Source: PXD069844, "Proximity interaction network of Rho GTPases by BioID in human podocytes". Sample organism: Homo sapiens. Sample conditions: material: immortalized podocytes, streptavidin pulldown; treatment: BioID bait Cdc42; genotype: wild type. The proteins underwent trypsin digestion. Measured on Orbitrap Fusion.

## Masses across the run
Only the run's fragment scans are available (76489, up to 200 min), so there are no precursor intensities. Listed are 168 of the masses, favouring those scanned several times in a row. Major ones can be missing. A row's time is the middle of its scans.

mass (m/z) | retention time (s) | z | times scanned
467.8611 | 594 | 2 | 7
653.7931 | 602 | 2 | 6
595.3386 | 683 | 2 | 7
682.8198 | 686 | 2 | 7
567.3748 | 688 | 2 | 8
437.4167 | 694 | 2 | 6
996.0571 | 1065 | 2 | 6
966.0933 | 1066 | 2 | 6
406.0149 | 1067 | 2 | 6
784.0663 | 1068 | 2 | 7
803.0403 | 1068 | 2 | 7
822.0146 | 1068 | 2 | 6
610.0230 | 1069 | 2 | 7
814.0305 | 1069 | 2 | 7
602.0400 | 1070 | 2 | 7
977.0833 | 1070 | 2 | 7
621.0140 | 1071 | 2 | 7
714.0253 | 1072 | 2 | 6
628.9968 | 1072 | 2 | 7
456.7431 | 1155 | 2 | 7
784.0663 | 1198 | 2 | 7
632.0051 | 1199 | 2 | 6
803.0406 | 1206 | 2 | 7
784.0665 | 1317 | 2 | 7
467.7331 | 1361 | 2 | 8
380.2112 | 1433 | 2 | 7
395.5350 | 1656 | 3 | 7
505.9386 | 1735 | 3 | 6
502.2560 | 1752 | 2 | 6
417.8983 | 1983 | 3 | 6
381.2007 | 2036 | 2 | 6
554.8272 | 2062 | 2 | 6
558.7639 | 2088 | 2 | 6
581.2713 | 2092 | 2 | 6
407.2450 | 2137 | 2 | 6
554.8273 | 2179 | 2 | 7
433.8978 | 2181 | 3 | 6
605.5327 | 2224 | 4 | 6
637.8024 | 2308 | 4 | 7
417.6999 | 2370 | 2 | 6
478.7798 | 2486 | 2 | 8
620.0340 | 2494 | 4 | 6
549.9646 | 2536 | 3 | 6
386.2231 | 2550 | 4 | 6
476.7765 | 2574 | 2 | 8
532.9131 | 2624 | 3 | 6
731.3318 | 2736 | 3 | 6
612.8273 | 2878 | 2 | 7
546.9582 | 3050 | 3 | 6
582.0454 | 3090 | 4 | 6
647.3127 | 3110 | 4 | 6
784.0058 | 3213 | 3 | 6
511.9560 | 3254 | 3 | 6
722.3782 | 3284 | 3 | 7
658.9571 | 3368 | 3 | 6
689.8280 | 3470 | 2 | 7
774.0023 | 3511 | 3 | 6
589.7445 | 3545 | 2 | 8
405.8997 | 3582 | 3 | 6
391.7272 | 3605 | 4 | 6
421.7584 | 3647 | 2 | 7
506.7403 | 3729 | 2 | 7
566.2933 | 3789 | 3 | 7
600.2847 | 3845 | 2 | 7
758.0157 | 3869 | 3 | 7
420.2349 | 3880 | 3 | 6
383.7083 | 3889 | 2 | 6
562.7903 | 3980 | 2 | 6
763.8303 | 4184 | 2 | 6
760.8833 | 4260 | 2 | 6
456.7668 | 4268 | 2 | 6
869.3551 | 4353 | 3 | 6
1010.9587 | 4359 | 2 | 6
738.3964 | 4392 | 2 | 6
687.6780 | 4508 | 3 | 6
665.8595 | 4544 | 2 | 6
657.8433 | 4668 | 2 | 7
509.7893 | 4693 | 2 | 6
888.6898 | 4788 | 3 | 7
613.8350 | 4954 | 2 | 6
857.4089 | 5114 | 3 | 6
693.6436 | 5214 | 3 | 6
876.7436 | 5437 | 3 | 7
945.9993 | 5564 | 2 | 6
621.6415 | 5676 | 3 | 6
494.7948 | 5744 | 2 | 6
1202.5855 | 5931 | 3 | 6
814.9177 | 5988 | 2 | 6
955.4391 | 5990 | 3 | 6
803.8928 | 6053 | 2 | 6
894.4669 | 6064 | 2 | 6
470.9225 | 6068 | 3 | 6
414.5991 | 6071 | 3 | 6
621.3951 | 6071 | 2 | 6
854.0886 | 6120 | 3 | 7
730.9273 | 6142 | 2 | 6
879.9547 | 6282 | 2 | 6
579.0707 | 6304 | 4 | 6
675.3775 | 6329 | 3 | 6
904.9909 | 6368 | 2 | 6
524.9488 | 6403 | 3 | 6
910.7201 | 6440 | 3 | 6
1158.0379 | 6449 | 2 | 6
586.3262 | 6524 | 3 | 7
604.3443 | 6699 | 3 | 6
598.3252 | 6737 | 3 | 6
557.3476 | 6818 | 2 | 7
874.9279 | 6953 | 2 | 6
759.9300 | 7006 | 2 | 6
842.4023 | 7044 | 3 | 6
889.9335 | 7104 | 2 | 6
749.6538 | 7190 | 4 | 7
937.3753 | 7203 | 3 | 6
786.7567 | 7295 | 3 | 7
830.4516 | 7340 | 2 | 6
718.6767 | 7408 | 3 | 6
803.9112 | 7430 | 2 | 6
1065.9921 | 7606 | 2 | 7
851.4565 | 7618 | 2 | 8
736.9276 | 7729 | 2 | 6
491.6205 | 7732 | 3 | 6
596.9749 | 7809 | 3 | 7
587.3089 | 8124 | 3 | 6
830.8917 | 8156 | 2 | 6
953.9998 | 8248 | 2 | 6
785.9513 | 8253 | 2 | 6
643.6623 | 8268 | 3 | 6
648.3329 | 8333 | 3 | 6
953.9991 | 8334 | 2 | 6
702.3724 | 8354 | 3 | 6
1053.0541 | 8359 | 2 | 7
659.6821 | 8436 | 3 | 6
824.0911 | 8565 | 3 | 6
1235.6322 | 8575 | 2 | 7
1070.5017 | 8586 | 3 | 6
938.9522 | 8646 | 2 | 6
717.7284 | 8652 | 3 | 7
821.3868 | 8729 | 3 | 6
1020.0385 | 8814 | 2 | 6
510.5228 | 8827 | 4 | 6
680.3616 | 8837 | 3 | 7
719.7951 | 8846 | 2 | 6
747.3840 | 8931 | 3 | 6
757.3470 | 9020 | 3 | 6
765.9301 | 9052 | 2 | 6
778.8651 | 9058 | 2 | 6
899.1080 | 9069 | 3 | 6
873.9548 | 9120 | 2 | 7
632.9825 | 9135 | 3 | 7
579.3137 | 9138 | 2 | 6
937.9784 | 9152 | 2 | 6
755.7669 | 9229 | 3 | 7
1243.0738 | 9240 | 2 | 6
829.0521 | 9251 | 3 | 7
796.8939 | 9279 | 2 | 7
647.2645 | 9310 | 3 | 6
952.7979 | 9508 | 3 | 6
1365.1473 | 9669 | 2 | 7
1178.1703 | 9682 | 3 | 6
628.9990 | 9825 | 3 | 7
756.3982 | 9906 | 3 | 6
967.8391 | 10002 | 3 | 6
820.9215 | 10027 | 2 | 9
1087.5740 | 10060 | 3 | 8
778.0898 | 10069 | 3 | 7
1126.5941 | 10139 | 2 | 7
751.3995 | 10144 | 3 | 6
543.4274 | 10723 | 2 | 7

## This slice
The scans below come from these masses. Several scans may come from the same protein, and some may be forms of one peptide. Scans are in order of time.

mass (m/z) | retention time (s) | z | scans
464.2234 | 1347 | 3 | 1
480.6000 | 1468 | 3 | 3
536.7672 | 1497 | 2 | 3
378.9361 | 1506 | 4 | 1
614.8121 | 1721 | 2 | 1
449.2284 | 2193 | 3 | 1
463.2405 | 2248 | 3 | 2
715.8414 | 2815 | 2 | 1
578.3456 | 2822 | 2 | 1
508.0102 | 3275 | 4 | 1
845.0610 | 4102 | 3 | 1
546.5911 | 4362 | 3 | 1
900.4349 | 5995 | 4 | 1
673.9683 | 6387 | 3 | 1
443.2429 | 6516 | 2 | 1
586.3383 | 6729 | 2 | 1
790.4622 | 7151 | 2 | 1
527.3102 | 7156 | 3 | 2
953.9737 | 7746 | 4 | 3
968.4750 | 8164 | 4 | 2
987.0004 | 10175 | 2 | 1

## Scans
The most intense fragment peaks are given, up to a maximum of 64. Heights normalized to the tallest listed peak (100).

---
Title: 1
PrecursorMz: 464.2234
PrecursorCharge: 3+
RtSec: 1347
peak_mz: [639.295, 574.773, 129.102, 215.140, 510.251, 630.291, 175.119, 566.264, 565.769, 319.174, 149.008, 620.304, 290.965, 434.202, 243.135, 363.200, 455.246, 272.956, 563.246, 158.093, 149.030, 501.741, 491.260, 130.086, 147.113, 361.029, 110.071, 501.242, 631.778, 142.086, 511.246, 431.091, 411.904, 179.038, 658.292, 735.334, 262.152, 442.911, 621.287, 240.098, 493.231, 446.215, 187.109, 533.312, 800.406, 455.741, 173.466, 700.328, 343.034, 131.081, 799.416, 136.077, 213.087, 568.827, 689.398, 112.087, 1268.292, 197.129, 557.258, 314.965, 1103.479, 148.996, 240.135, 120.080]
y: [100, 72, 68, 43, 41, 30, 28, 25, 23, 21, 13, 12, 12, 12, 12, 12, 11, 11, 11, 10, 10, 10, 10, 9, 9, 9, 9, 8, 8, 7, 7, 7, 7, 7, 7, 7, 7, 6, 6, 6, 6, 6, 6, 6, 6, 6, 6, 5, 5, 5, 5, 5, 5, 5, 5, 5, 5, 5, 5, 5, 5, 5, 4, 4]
Matches:
1. LEEQRDEQTSR (very strong, 99%)
Protein: Unconventional myosin-XVIIIa (MYO18A, Q92614)
Fragment assignments: immonium R-17 112.087, y1-17 158.093, y1 175.119, a2 215.140, b2 243.135, y2 262.152, y3 363.200, y7^2 446.215, y4 491.260, y8-18^2 501.242, y8-17^2 501.741, y8^2 510.251, y9-18^2 565.769, y9-17^2 566.264, y9^2 574.773, y5 620.304, y10-18^2 630.291, y10^2 639.295, y6 735.334

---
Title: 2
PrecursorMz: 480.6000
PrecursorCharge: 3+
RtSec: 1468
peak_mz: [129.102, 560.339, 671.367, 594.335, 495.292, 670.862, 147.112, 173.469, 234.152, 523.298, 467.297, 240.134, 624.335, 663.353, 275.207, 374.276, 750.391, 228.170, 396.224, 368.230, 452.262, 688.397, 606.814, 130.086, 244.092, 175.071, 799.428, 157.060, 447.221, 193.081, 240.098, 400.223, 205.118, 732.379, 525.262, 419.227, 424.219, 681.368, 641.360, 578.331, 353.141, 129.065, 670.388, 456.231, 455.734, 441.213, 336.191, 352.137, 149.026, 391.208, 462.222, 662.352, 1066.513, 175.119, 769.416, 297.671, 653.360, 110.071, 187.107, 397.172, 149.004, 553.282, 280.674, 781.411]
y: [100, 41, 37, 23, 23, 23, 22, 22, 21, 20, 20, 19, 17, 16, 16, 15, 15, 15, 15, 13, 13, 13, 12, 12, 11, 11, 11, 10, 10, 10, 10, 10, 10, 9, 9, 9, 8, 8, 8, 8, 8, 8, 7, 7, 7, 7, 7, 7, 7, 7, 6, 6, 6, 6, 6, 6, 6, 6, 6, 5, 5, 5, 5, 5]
Matches: unknown

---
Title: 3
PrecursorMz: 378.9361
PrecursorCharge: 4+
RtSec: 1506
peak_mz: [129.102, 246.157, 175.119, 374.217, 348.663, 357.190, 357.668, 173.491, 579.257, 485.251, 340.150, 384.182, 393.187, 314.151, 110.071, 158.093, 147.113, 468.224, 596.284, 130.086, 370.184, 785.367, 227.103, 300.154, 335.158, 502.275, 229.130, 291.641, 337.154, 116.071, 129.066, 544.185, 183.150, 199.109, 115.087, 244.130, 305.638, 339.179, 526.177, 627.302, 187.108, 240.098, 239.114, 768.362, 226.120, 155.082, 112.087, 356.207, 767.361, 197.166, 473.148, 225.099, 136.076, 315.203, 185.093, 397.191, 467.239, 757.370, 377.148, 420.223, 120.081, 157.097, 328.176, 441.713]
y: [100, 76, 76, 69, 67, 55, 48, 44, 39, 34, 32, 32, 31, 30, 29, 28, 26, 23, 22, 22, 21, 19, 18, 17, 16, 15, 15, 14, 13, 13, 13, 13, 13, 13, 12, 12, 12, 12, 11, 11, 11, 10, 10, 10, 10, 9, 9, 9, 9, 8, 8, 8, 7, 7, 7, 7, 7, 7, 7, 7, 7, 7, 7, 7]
Matches:
1. KIC[Carboxymethyl]SHSAPEQQAR (very strong, 99%)
Protein: Surfeit locus protein 6 (SURF6, O75683)
Fragment assignments: immonium H 110.071, immonium R-17 112.087, y1-17 158.093, y1 175.119, PE-28 internal 199.109, SH internal 225.099, PE internal 227.103, y2-17 229.130, y2 246.157, b5-17^2 305.638, b5^2 314.151, b6-18^2 348.663, y3-18 356.207, y3-17 357.190, b6^2 357.668, y3 374.217, b7-18^2 384.182, b7^2 393.187, b8^2 441.713, C[Carboxymethyl]SHS internal 473.148, y4-17 485.251, y4 502.275, b5 627.302, a7 757.370, b7-18 767.361, b7 785.367

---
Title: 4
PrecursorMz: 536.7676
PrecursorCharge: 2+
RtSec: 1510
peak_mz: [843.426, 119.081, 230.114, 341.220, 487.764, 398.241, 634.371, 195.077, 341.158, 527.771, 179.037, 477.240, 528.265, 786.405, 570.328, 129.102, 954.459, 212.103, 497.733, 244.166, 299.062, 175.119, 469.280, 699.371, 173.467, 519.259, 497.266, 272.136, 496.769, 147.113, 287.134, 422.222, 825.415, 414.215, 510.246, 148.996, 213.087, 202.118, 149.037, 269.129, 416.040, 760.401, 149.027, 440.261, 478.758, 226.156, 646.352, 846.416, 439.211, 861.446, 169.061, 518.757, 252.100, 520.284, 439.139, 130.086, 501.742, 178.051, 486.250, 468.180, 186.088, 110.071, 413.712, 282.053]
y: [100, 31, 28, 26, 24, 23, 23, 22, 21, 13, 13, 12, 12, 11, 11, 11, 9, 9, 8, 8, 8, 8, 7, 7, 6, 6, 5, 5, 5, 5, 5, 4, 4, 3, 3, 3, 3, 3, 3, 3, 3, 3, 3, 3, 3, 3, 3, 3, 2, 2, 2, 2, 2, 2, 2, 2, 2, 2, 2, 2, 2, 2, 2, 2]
Matches:
1. TQGSETAGPPK (very strong, 99%)
Protein: Surfeit locus protein 6 (SURF6, O75683)
Fragment assignments: y1-18 129.102, y1-17 130.086, y1 147.113, QG internal 186.088, a2 202.118, b2-18 212.103, b2-17 213.087, y2-18 226.156, b2 230.114, y2 244.166, b3-18 269.129, b3 287.134, y3 341.220, y4 398.241, y9^2 422.222, y5 469.280, y10-18^2 477.240, y10^2 486.250, parent-18^2 527.771, parent-17^2 528.265, y6 570.328, y7 699.371, y8 786.405, y9-18 825.415, y9 843.426, y10-17 954.459

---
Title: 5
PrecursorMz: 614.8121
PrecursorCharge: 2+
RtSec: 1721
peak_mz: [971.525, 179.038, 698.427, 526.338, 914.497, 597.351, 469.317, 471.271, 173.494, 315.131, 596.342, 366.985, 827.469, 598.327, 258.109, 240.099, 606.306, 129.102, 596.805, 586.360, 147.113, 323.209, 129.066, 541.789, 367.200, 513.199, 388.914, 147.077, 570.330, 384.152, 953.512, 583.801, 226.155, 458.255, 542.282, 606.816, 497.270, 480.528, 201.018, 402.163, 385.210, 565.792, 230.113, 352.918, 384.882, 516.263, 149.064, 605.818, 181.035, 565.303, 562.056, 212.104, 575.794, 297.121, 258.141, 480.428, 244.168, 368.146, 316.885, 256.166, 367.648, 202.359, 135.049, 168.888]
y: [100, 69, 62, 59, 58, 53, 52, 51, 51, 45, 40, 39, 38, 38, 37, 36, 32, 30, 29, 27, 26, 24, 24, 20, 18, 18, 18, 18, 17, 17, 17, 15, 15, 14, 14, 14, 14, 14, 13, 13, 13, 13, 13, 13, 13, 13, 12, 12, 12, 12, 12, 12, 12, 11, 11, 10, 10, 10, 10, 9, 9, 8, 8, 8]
Matches:
1. [Formyl]-TQGSETAGPPKK (strong, 90%)
Protein: Surfeit locus protein 6 (SURF6, O75683)
Fragment assignments: AG internal 129.066, y1-18 129.102, y1 147.113, PK internal 226.155, a2 230.113, b2-18 240.099, b2 258.109, b3-18 297.121, b3 315.131, PPK internal 323.209, b4-18 384.152, b4 402.163, y4 469.317, b5-18 513.199, y5 526.338, y11-17^2 541.789, parent-18^2 605.818, parent-17^2 606.306, y7 698.427, y8 827.469, y9 914.497, y10-18 953.512, y10 971.525

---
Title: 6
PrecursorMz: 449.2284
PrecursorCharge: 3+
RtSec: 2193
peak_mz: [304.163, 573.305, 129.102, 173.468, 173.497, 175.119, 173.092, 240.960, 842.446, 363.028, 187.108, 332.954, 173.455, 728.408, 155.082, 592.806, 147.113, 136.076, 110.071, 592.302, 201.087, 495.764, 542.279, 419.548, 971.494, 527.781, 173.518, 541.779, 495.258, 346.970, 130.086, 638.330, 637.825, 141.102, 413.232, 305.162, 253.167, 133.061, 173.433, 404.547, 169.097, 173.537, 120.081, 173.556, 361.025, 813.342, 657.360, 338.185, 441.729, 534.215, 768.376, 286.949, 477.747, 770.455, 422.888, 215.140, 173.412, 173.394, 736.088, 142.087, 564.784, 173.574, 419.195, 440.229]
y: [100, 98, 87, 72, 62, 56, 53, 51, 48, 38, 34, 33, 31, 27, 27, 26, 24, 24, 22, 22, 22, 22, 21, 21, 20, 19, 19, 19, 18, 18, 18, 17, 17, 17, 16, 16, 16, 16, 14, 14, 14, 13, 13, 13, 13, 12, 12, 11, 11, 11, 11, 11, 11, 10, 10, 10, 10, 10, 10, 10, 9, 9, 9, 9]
Matches:
1. AEGVK[Carboxymethyl]IRDDER (moderate, 70%)
2. something else (very weak, 30%)
Protein: Surfeit locus protein 6 (SURF6, O75683), if the peptide is right
Fragment assignments: a2 173.092, y1 175.119, b2 201.087, y2 304.163, y3 419.195, y7^2 495.258, y7^2 M+1 495.764, y4 534.215, y9-17^2 564.784, y9^2 573.305, y10^2 637.825, y10^2 M+1 638.330, y7-18 971.494

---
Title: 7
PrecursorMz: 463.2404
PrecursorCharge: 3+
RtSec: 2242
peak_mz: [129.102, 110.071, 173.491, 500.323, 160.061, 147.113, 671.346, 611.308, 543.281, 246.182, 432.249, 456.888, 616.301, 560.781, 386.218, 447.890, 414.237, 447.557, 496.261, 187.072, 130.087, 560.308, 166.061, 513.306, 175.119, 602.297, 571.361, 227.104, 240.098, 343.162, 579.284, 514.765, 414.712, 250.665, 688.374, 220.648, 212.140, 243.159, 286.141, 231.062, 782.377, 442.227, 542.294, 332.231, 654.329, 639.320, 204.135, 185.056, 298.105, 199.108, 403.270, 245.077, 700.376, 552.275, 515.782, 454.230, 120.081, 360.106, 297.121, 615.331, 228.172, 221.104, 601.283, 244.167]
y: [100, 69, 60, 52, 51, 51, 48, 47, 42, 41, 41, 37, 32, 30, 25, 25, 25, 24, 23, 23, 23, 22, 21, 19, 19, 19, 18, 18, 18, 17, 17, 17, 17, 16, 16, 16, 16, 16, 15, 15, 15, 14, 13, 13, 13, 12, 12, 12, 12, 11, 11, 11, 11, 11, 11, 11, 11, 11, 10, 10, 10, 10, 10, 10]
Matches:
1. QPDSLSSIENAVK (strong, 90%)
Protein: Interphotoreceptor matrix proteoglycan 2 (IMPG2, Q9BZV3)
Fragment assignments: y1-18 129.102, y1-17 130.087, y1 147.113, y2-18 228.172, y2 246.182, y4-17 414.237, y10-17^2 515.782, y5-18 542.294, y5-17 543.281, y5 560.308

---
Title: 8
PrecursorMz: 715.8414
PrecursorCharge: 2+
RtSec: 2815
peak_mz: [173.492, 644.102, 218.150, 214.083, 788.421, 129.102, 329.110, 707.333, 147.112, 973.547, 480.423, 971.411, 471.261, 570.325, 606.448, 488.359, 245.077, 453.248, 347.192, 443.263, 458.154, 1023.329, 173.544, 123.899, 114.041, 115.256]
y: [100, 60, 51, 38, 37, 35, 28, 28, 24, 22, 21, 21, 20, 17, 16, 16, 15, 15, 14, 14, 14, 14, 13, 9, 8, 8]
Matches:
1. [Formyl]-GQDEGKAQELEAK (strong, 85%)
2. something else (very weak, 15%)
Protein: Surfeit locus protein 6 (SURF6, O75683)
Fragment assignments: y1-18 129.102, y1 147.112, b2 214.083, y2 218.150, DE internal 245.077, b3 329.110, y3 347.192, b4 458.154, parent-17^2 707.333, y7 788.421, b9 971.411, y9 973.547

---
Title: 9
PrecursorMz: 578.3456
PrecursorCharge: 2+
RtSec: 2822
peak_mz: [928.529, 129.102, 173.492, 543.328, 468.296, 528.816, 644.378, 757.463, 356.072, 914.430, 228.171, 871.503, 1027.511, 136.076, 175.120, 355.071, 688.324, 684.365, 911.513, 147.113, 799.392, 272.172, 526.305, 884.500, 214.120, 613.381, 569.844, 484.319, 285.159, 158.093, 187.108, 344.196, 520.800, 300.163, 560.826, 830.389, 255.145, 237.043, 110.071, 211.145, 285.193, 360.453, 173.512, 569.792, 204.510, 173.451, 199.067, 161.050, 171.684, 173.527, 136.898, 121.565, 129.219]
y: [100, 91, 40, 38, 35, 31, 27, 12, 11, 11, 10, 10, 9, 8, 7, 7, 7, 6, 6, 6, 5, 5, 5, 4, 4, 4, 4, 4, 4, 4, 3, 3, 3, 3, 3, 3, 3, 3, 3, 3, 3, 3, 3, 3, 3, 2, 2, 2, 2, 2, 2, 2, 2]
Matches:
1. VKGNLTPLTGR (very strong, 99%)
Protein: Surfeit locus protein 6 (SURF6, O75683)
Fragment assignments: y1-17 158.093, y1 175.120, b2-17 211.145, b2 228.171, y5^2 272.172, GNL internal 285.159, b3 285.193, y5-17 526.305, y10^2 528.816, y5 543.328, parent-17^2 569.844, y6 644.378, y7 757.463, y8 871.503, y9-17 911.513, y9 928.529

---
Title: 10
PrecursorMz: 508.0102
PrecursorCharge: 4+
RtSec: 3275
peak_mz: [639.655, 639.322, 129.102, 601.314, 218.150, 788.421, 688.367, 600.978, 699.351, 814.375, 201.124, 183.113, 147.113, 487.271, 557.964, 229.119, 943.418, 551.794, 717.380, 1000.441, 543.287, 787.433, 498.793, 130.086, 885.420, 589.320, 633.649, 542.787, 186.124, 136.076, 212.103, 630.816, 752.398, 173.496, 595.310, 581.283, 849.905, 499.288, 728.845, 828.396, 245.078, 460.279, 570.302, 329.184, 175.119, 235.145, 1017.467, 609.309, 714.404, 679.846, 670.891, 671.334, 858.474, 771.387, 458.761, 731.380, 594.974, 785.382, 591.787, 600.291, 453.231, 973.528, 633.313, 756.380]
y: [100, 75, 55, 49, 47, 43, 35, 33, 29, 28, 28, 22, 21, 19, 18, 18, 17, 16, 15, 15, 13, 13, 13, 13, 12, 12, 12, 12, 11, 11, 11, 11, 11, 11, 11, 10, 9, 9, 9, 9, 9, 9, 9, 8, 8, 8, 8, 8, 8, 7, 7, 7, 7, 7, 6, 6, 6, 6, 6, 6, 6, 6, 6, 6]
Relative to scan 8, this peptide measures about 598.34 Da heavier. Recurring here: scan 8's y1, y2, y7 and y9.
Matches:
1. LDELRGQDEGKAQELEAK (very strong, 99%)
Protein: Surfeit locus protein 6 (SURF6, O75683)
Fragment assignments: y1-18 129.102, y1-17 130.086, y1 147.113, GK internal 186.124, a2 201.124, y2 218.150, b2 229.119, DE internal 245.078, y3-18 329.184, b4-18 453.231, y8^2 458.761, y4 460.279, y9^2 487.271, y10-18^2 542.787, y10-17^2 543.287, y10^2 551.794, y15^3 557.964, y5 589.320, y16^3 600.978, y16^3 M+1 601.314, y11^2 609.309, y17^3 639.322, y17^3 M+1 639.655, y6 717.380, y7-17 771.387, b14^2 785.382, y7 788.421, y9 973.528

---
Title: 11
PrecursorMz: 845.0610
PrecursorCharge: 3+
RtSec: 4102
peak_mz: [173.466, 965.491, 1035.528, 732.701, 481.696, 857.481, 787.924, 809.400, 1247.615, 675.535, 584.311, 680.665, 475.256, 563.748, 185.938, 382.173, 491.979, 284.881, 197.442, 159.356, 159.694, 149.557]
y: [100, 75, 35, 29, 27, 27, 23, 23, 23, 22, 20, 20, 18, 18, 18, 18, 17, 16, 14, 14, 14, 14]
Matches: no confident match

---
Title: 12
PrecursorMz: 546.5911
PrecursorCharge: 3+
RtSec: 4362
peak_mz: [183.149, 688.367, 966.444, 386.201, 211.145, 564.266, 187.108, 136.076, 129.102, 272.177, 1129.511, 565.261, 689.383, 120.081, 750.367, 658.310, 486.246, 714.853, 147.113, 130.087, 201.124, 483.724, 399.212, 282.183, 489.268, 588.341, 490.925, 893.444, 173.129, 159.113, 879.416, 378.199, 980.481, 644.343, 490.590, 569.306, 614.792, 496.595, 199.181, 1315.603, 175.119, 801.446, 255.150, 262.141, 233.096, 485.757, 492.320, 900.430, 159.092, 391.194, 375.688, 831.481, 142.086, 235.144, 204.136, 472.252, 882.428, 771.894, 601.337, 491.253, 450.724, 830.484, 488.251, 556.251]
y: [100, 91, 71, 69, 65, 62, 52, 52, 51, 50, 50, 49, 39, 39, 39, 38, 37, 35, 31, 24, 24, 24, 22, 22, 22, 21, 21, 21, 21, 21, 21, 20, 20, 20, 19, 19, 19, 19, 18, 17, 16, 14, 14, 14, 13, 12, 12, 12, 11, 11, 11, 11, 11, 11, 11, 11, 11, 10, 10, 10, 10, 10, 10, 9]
Matches:
1. APGPSTGDLTGPGPC[Carboxymethyl]PR (strong, 90%)
Protein: Obscurin (OBSCN, Q5VST9)
Fragment assignments: y1 175.119, y2-17 255.150, y2 272.177, y11^2 564.266, y12^2 614.792, y13^2 658.310, b10-18 879.416, y13 1315.603

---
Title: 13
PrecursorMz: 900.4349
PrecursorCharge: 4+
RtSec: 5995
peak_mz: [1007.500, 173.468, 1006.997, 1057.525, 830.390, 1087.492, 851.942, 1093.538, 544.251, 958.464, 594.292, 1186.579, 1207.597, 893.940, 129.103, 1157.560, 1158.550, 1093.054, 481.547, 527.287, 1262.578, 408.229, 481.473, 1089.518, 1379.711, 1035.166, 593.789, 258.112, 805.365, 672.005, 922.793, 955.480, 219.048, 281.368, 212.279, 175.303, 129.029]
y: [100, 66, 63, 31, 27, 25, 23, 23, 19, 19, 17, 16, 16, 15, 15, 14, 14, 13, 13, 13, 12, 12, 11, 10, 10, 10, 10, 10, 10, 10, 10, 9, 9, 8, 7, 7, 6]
Matches:
1. KAEEATEAQEVVEATPEGAC[Carboxymethyl]TEPREPPGLIFNK (strong, 90%)
Protein: Surfeit locus protein 6 (SURF6, O75683)
Fragment assignments: y1-18 129.103, EGA internal 258.112, y3 408.229, b10^2 544.251, b11^2 593.789, b8 830.390, y16^2 893.940, b9 958.464, y18^2 1006.997, y18^2 M+1 1007.500, y19^2 1057.525, b10 1087.492, y20^2 1093.054, y21^2 1157.560, b11 1186.579, y12-17 1379.711

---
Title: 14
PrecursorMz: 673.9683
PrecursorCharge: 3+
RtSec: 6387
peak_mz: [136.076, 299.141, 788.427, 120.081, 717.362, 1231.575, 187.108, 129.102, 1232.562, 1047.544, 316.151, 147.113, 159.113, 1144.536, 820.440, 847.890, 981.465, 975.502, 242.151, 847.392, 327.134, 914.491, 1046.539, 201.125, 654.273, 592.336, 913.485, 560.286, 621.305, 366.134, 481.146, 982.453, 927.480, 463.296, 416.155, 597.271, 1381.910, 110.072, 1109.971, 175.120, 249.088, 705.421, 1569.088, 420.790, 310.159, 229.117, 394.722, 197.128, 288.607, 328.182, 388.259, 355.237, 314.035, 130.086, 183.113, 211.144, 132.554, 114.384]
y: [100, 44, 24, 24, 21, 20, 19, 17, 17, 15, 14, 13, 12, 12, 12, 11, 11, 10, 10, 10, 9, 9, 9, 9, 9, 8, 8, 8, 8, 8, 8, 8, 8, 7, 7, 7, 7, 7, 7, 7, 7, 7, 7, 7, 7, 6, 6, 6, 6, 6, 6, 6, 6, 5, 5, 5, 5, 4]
Matches:
1. YYSDLFSYC[Carboxymethyl]DIESTKK (very strong, 99%)
Protein: RalBP1-associated Eps domain-containing protein 1 (REPS1, Q96D71)
Fragment assignments: immonium F 120.081, y1-18 129.102, y1-17 130.086, immonium Y 136.076, y1 147.113, a2 299.141, SDL internal 316.151, b2 327.134, YSD internal 366.134, y4 463.296, y5 592.336, y6 705.421, y7 820.440, y14^2 847.392, y14^2 M+1 847.890, y8 981.465, y9 1144.536, y10 1231.575

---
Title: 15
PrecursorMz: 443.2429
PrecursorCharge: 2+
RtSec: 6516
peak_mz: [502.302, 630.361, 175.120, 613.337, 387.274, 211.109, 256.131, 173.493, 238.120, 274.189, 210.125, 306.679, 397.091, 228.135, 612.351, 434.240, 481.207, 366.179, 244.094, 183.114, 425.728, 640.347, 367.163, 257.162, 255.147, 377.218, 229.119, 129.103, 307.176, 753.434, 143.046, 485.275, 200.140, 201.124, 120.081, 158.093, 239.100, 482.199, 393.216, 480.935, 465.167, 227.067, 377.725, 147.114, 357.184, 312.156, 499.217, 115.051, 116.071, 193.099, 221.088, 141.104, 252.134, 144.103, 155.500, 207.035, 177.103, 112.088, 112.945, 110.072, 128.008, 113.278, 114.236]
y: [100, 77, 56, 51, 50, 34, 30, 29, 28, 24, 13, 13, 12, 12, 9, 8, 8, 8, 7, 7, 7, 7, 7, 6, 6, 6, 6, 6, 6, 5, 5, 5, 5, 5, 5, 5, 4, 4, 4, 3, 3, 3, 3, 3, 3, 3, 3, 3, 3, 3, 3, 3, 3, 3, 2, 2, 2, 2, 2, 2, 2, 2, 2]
Matches: unidentified

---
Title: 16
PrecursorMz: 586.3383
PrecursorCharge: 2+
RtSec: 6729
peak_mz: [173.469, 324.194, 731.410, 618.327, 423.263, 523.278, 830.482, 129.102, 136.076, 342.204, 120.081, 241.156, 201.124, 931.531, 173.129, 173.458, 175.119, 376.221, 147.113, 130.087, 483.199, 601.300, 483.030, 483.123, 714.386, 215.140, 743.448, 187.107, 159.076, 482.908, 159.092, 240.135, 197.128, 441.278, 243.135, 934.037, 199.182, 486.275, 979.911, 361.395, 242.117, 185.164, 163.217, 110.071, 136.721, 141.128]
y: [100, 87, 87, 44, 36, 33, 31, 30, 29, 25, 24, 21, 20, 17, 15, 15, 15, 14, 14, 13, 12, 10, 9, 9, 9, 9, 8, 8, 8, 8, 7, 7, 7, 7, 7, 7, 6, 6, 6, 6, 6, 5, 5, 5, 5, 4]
Matches:
1. [Formyl]-VLTVINQTQK (strong, 90%)
Protein: Large ribosomal subunit protein uL29 (RPL35, P42766)
Fragment assignments: y1-18 129.102, y1-17 130.087, y1 147.113, TV-28 internal 173.129, LT-18 internal 197.128, TV internal 201.124, LT internal 215.140, b2 241.156, b3-18 324.194, b3 342.204, y3 376.221, b4-18 423.263, b4 441.278, y4-18 486.275, y5-17 601.300, y5 618.327, y6-17 714.386, y6 731.410, y7 830.482, y8 931.531

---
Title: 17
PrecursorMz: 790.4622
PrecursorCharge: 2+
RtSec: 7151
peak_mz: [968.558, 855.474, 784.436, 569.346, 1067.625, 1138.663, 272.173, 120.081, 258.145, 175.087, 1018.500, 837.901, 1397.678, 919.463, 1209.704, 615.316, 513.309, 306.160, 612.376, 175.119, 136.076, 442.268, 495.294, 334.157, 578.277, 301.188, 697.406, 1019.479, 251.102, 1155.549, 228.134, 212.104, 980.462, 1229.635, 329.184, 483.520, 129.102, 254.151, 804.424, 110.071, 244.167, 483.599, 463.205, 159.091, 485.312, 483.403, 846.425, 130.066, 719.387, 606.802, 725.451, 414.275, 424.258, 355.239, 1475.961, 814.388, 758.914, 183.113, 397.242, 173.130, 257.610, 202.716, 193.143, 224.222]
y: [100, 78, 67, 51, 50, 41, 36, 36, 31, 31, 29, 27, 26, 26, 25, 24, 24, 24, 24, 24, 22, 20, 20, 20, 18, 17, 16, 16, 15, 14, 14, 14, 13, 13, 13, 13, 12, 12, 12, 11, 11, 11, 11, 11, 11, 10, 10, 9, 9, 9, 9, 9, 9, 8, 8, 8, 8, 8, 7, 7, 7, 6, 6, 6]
Matches:
1. TGVLAAVLASQPSIPR (very strong, 99%)
Protein: RalBP1-associated Eps domain-containing protein 1 (REPS1, Q96D71)
Fragment assignments: y1 175.119, b3 258.145, y2 272.173, VLAA internal 355.239, a5 414.275, b5-18 424.258, b5 442.268, a6 485.312, b6-18 495.294, b6 513.309, y5 569.346, b7 612.376, y6 697.406, b8 725.451, y7 784.436, y8 855.474, y9 968.558, y10 1067.625, y11 1138.663, y12 1209.704

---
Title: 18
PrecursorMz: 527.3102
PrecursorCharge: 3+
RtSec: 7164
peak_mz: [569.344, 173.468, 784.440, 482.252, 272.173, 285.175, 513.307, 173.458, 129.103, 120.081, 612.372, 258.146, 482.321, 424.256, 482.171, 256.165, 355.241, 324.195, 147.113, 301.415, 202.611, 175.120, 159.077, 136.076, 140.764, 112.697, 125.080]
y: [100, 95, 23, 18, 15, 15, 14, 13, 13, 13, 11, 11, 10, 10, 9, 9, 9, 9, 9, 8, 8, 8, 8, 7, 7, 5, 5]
The same neutral mass as scan 17, in a different charge state and at about the same time. The peaks in common include that scan's b3, b6, b7, y1, y2, y5 and y7.
Matches:
1. TGVLAAVLASQPSIPR (very strong, 99%)
Protein: RalBP1-associated Eps domain-containing protein 1 (REPS1, Q96D71)
Fragment assignments: b2 159.077, y1 175.120, LAA internal 256.165, b3 258.146, y2 272.173, y5^2 285.175, b5-18 424.256, b6 513.307, y5 569.344, b7 612.372, y7 784.440

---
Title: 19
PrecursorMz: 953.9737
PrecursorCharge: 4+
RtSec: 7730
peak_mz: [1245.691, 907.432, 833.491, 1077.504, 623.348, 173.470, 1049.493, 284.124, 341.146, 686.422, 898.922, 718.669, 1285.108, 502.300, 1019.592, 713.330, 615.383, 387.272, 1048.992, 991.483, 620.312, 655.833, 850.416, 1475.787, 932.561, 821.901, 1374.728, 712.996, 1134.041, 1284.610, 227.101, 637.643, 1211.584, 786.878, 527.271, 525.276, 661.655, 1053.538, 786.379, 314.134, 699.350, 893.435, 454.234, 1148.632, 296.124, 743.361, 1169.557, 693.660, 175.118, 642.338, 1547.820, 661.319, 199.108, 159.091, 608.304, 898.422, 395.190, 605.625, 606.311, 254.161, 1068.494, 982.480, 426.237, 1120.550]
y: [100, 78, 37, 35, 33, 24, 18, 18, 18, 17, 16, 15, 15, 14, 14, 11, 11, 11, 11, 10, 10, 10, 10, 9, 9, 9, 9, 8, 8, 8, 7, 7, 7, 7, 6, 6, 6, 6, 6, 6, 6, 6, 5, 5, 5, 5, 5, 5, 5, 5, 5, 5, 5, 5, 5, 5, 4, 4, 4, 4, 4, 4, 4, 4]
Matches:
1. RPEAAKEEAAWASSSAGNPADGLATEPESVFALDVLR (very strong, 99%)
Protein: Surfeit locus protein 6 (SURF6, O75683)
Fragment assignments: immonium W 159.091, y1 175.118, PE-28 internal 199.108, PE internal 227.101, b2 254.161, PAD internal 284.124, PES-18 internal 296.124, PES internal 314.134, PADG internal 341.146, y3 387.272, b4 454.234, y4 502.300, b5 525.276, b10^2 527.271, y5 615.383, b11^2 620.312, y11^2 623.348, b19^3 637.643, b12^2 655.833, b20^3 661.319, b20^3 M+1 661.655, y6 686.422, b13^2 699.350, b22^3 718.669, b15^2 786.379, b15^2 M+1 786.878, b16^2 821.901, y7 833.491, b17^2 850.416, b8-18 893.435, b18-18^2 898.422, b18-17^2 898.922, b18^2 907.432, y8 932.561, b20^2 991.483, y9 1019.592, b21^2 1048.992, b21^2 M+1 1049.493, b10 1053.538, b22-18^2 1068.494, b22^2 1077.504, y33^3 1120.550, b23^2 1134.041, y10 1148.632, b24^2 1169.557, b25-17^2 1211.584, y11 1245.691, b26^2 1284.610, b26^2 M+1 1285.108, y12 1374.728, y13 1475.787

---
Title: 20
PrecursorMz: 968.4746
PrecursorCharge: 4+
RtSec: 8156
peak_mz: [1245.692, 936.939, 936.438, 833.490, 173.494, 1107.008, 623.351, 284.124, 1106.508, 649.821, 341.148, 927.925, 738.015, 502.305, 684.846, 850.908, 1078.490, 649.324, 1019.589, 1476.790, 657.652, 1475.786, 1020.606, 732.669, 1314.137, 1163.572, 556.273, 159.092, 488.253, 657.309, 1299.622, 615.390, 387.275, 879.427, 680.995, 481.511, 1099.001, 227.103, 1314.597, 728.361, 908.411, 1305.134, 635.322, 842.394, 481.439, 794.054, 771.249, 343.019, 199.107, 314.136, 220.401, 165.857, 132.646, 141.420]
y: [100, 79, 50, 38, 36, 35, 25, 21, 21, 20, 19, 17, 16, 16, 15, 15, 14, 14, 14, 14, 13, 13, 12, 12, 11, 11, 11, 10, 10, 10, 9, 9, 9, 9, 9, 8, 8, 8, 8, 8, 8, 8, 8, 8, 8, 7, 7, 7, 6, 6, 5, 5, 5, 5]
Matches:
1. RPEAAK[Carboxymethyl]EEAAWASSSAGNPADGLATEPESVFALDVLR (very weak, 35%)
2. something else (moderate, 65%)
Protein: Surfeit locus protein 6 (SURF6, O75683), if the peptide is right
Fragment assignments: immonium W 159.092, PE-28 internal 199.107, PE internal 227.103, PAD internal 284.124, PES internal 314.136, PADG internal 341.148, y3 387.275, y4 502.305, b10^2 556.273, y5 615.390, y11^2 623.351, b11^2 649.324, b11^2 M+1 649.821, b12^2 684.846, b13^2 728.361, b22^3 738.015, y7 833.490, b16-17^2 842.394, b16^2 850.908, b17^2 879.427, b27^3 908.411, b18-17^2 927.925, b18^2 936.438, b18^2 M+1 936.939, y9 1019.589, b22^2 1106.508, b22^2 M+1 1107.008, y34^3 1163.572, y11 1245.692, y13 1475.786, y13 M+1 1476.790

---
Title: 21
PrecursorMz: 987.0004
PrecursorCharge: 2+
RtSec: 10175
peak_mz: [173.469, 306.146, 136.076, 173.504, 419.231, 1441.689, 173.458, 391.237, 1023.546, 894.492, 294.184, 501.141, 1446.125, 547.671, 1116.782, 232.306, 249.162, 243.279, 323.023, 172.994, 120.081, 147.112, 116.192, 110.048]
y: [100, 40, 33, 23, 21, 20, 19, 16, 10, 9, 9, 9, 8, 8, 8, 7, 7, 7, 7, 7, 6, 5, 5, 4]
Matches:
1. AAYLLGC[Carboxymethyl]SLEELSSAIFK (strong, 90%)
Protein: Unconventional myosin-XVIIIa (MYO18A, Q92614)
Fragment assignments: immonium F 120.081, immonium Y 136.076, y1 147.112, y2 294.184, b3 306.146, a4 391.237, b4 419.231, y8 894.492, y9 1023.546, y13 1441.689

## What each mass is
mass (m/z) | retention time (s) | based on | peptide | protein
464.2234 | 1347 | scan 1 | LEEQRDEQTSR | MYO18A
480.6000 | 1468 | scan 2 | unknown | -
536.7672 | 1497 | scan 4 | TQGSETAGPPK | SURF6
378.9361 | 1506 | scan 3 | KIC[Carboxymethyl]SHSAPEQQAR | SURF6
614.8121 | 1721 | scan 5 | [Formyl]-TQGSETAGPPKK | SURF6
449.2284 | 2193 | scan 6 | AEGVK[Carboxymethyl]IRDDER (uncertain) | SURF6, if the peptide is right
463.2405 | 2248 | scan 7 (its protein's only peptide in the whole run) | QPDSLSSIENAVK | IMPG2 (rests on one peptide)
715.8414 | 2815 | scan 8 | [Formyl]-GQDEGKAQELEAK | SURF6
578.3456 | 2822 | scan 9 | VKGNLTPLTGR | SURF6
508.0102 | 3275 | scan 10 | LDELRGQDEGKAQELEAK | SURF6
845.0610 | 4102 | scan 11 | unknown | -
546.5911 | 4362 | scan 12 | APGPSTGDLTGPGPC[Carboxymethyl]PR | OBSCN
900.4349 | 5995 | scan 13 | KAEEATEAQEVVEATPEGAC[Carboxymethyl]TEPREPPGLIFNK | SURF6
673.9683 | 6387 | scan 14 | YYSDLFSYC[Carboxymethyl]DIESTKK | REPS1
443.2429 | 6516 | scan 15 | unknown | -
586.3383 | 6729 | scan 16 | [Formyl]-VLTVINQTQK | RPL35
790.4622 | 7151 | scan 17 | TGVLAAVLASQPSIPR | REPS1
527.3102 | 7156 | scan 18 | TGVLAAVLASQPSIPR | REPS1
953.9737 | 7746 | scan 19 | RPEAAKEEAAWASSSAGNPADGLATEPESVFALDVLR | SURF6
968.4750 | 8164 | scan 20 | RPEAAK[Carboxymethyl]EEAAWASSSAGNPADGLATEPESVFALDVLR (only a guess) | SURF6, if the peptide is right
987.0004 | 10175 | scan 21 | AAYLLGC[Carboxymethyl]SLEELSSAIFK | MYO18A

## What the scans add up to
- Scans 1 and 21: 2 peptides of Unconventional myosin-XVIIIa (MYO18A, Q92614). These scans cover residues 698-715 and 1180-1190 of its 2054 residues.
- Scans 3, 4, 5, 8, 9, 10, 13 and 19: 8 peptides of Surfeit locus protein 6 (SURF6, O75683). These scans cover residues 17-29, 35-46, 82-118, 170-202, 224-234 and 250-267 of its 361 residues. Scans 6 and 20 may belong here too.
- Scans 14, 17 and 18: 2 peptides of RalBP1-associated Eps domain-containing protein 1 (REPS1, Q96D71). These scans cover residues 13-28 and 724-739 of its 796 residues.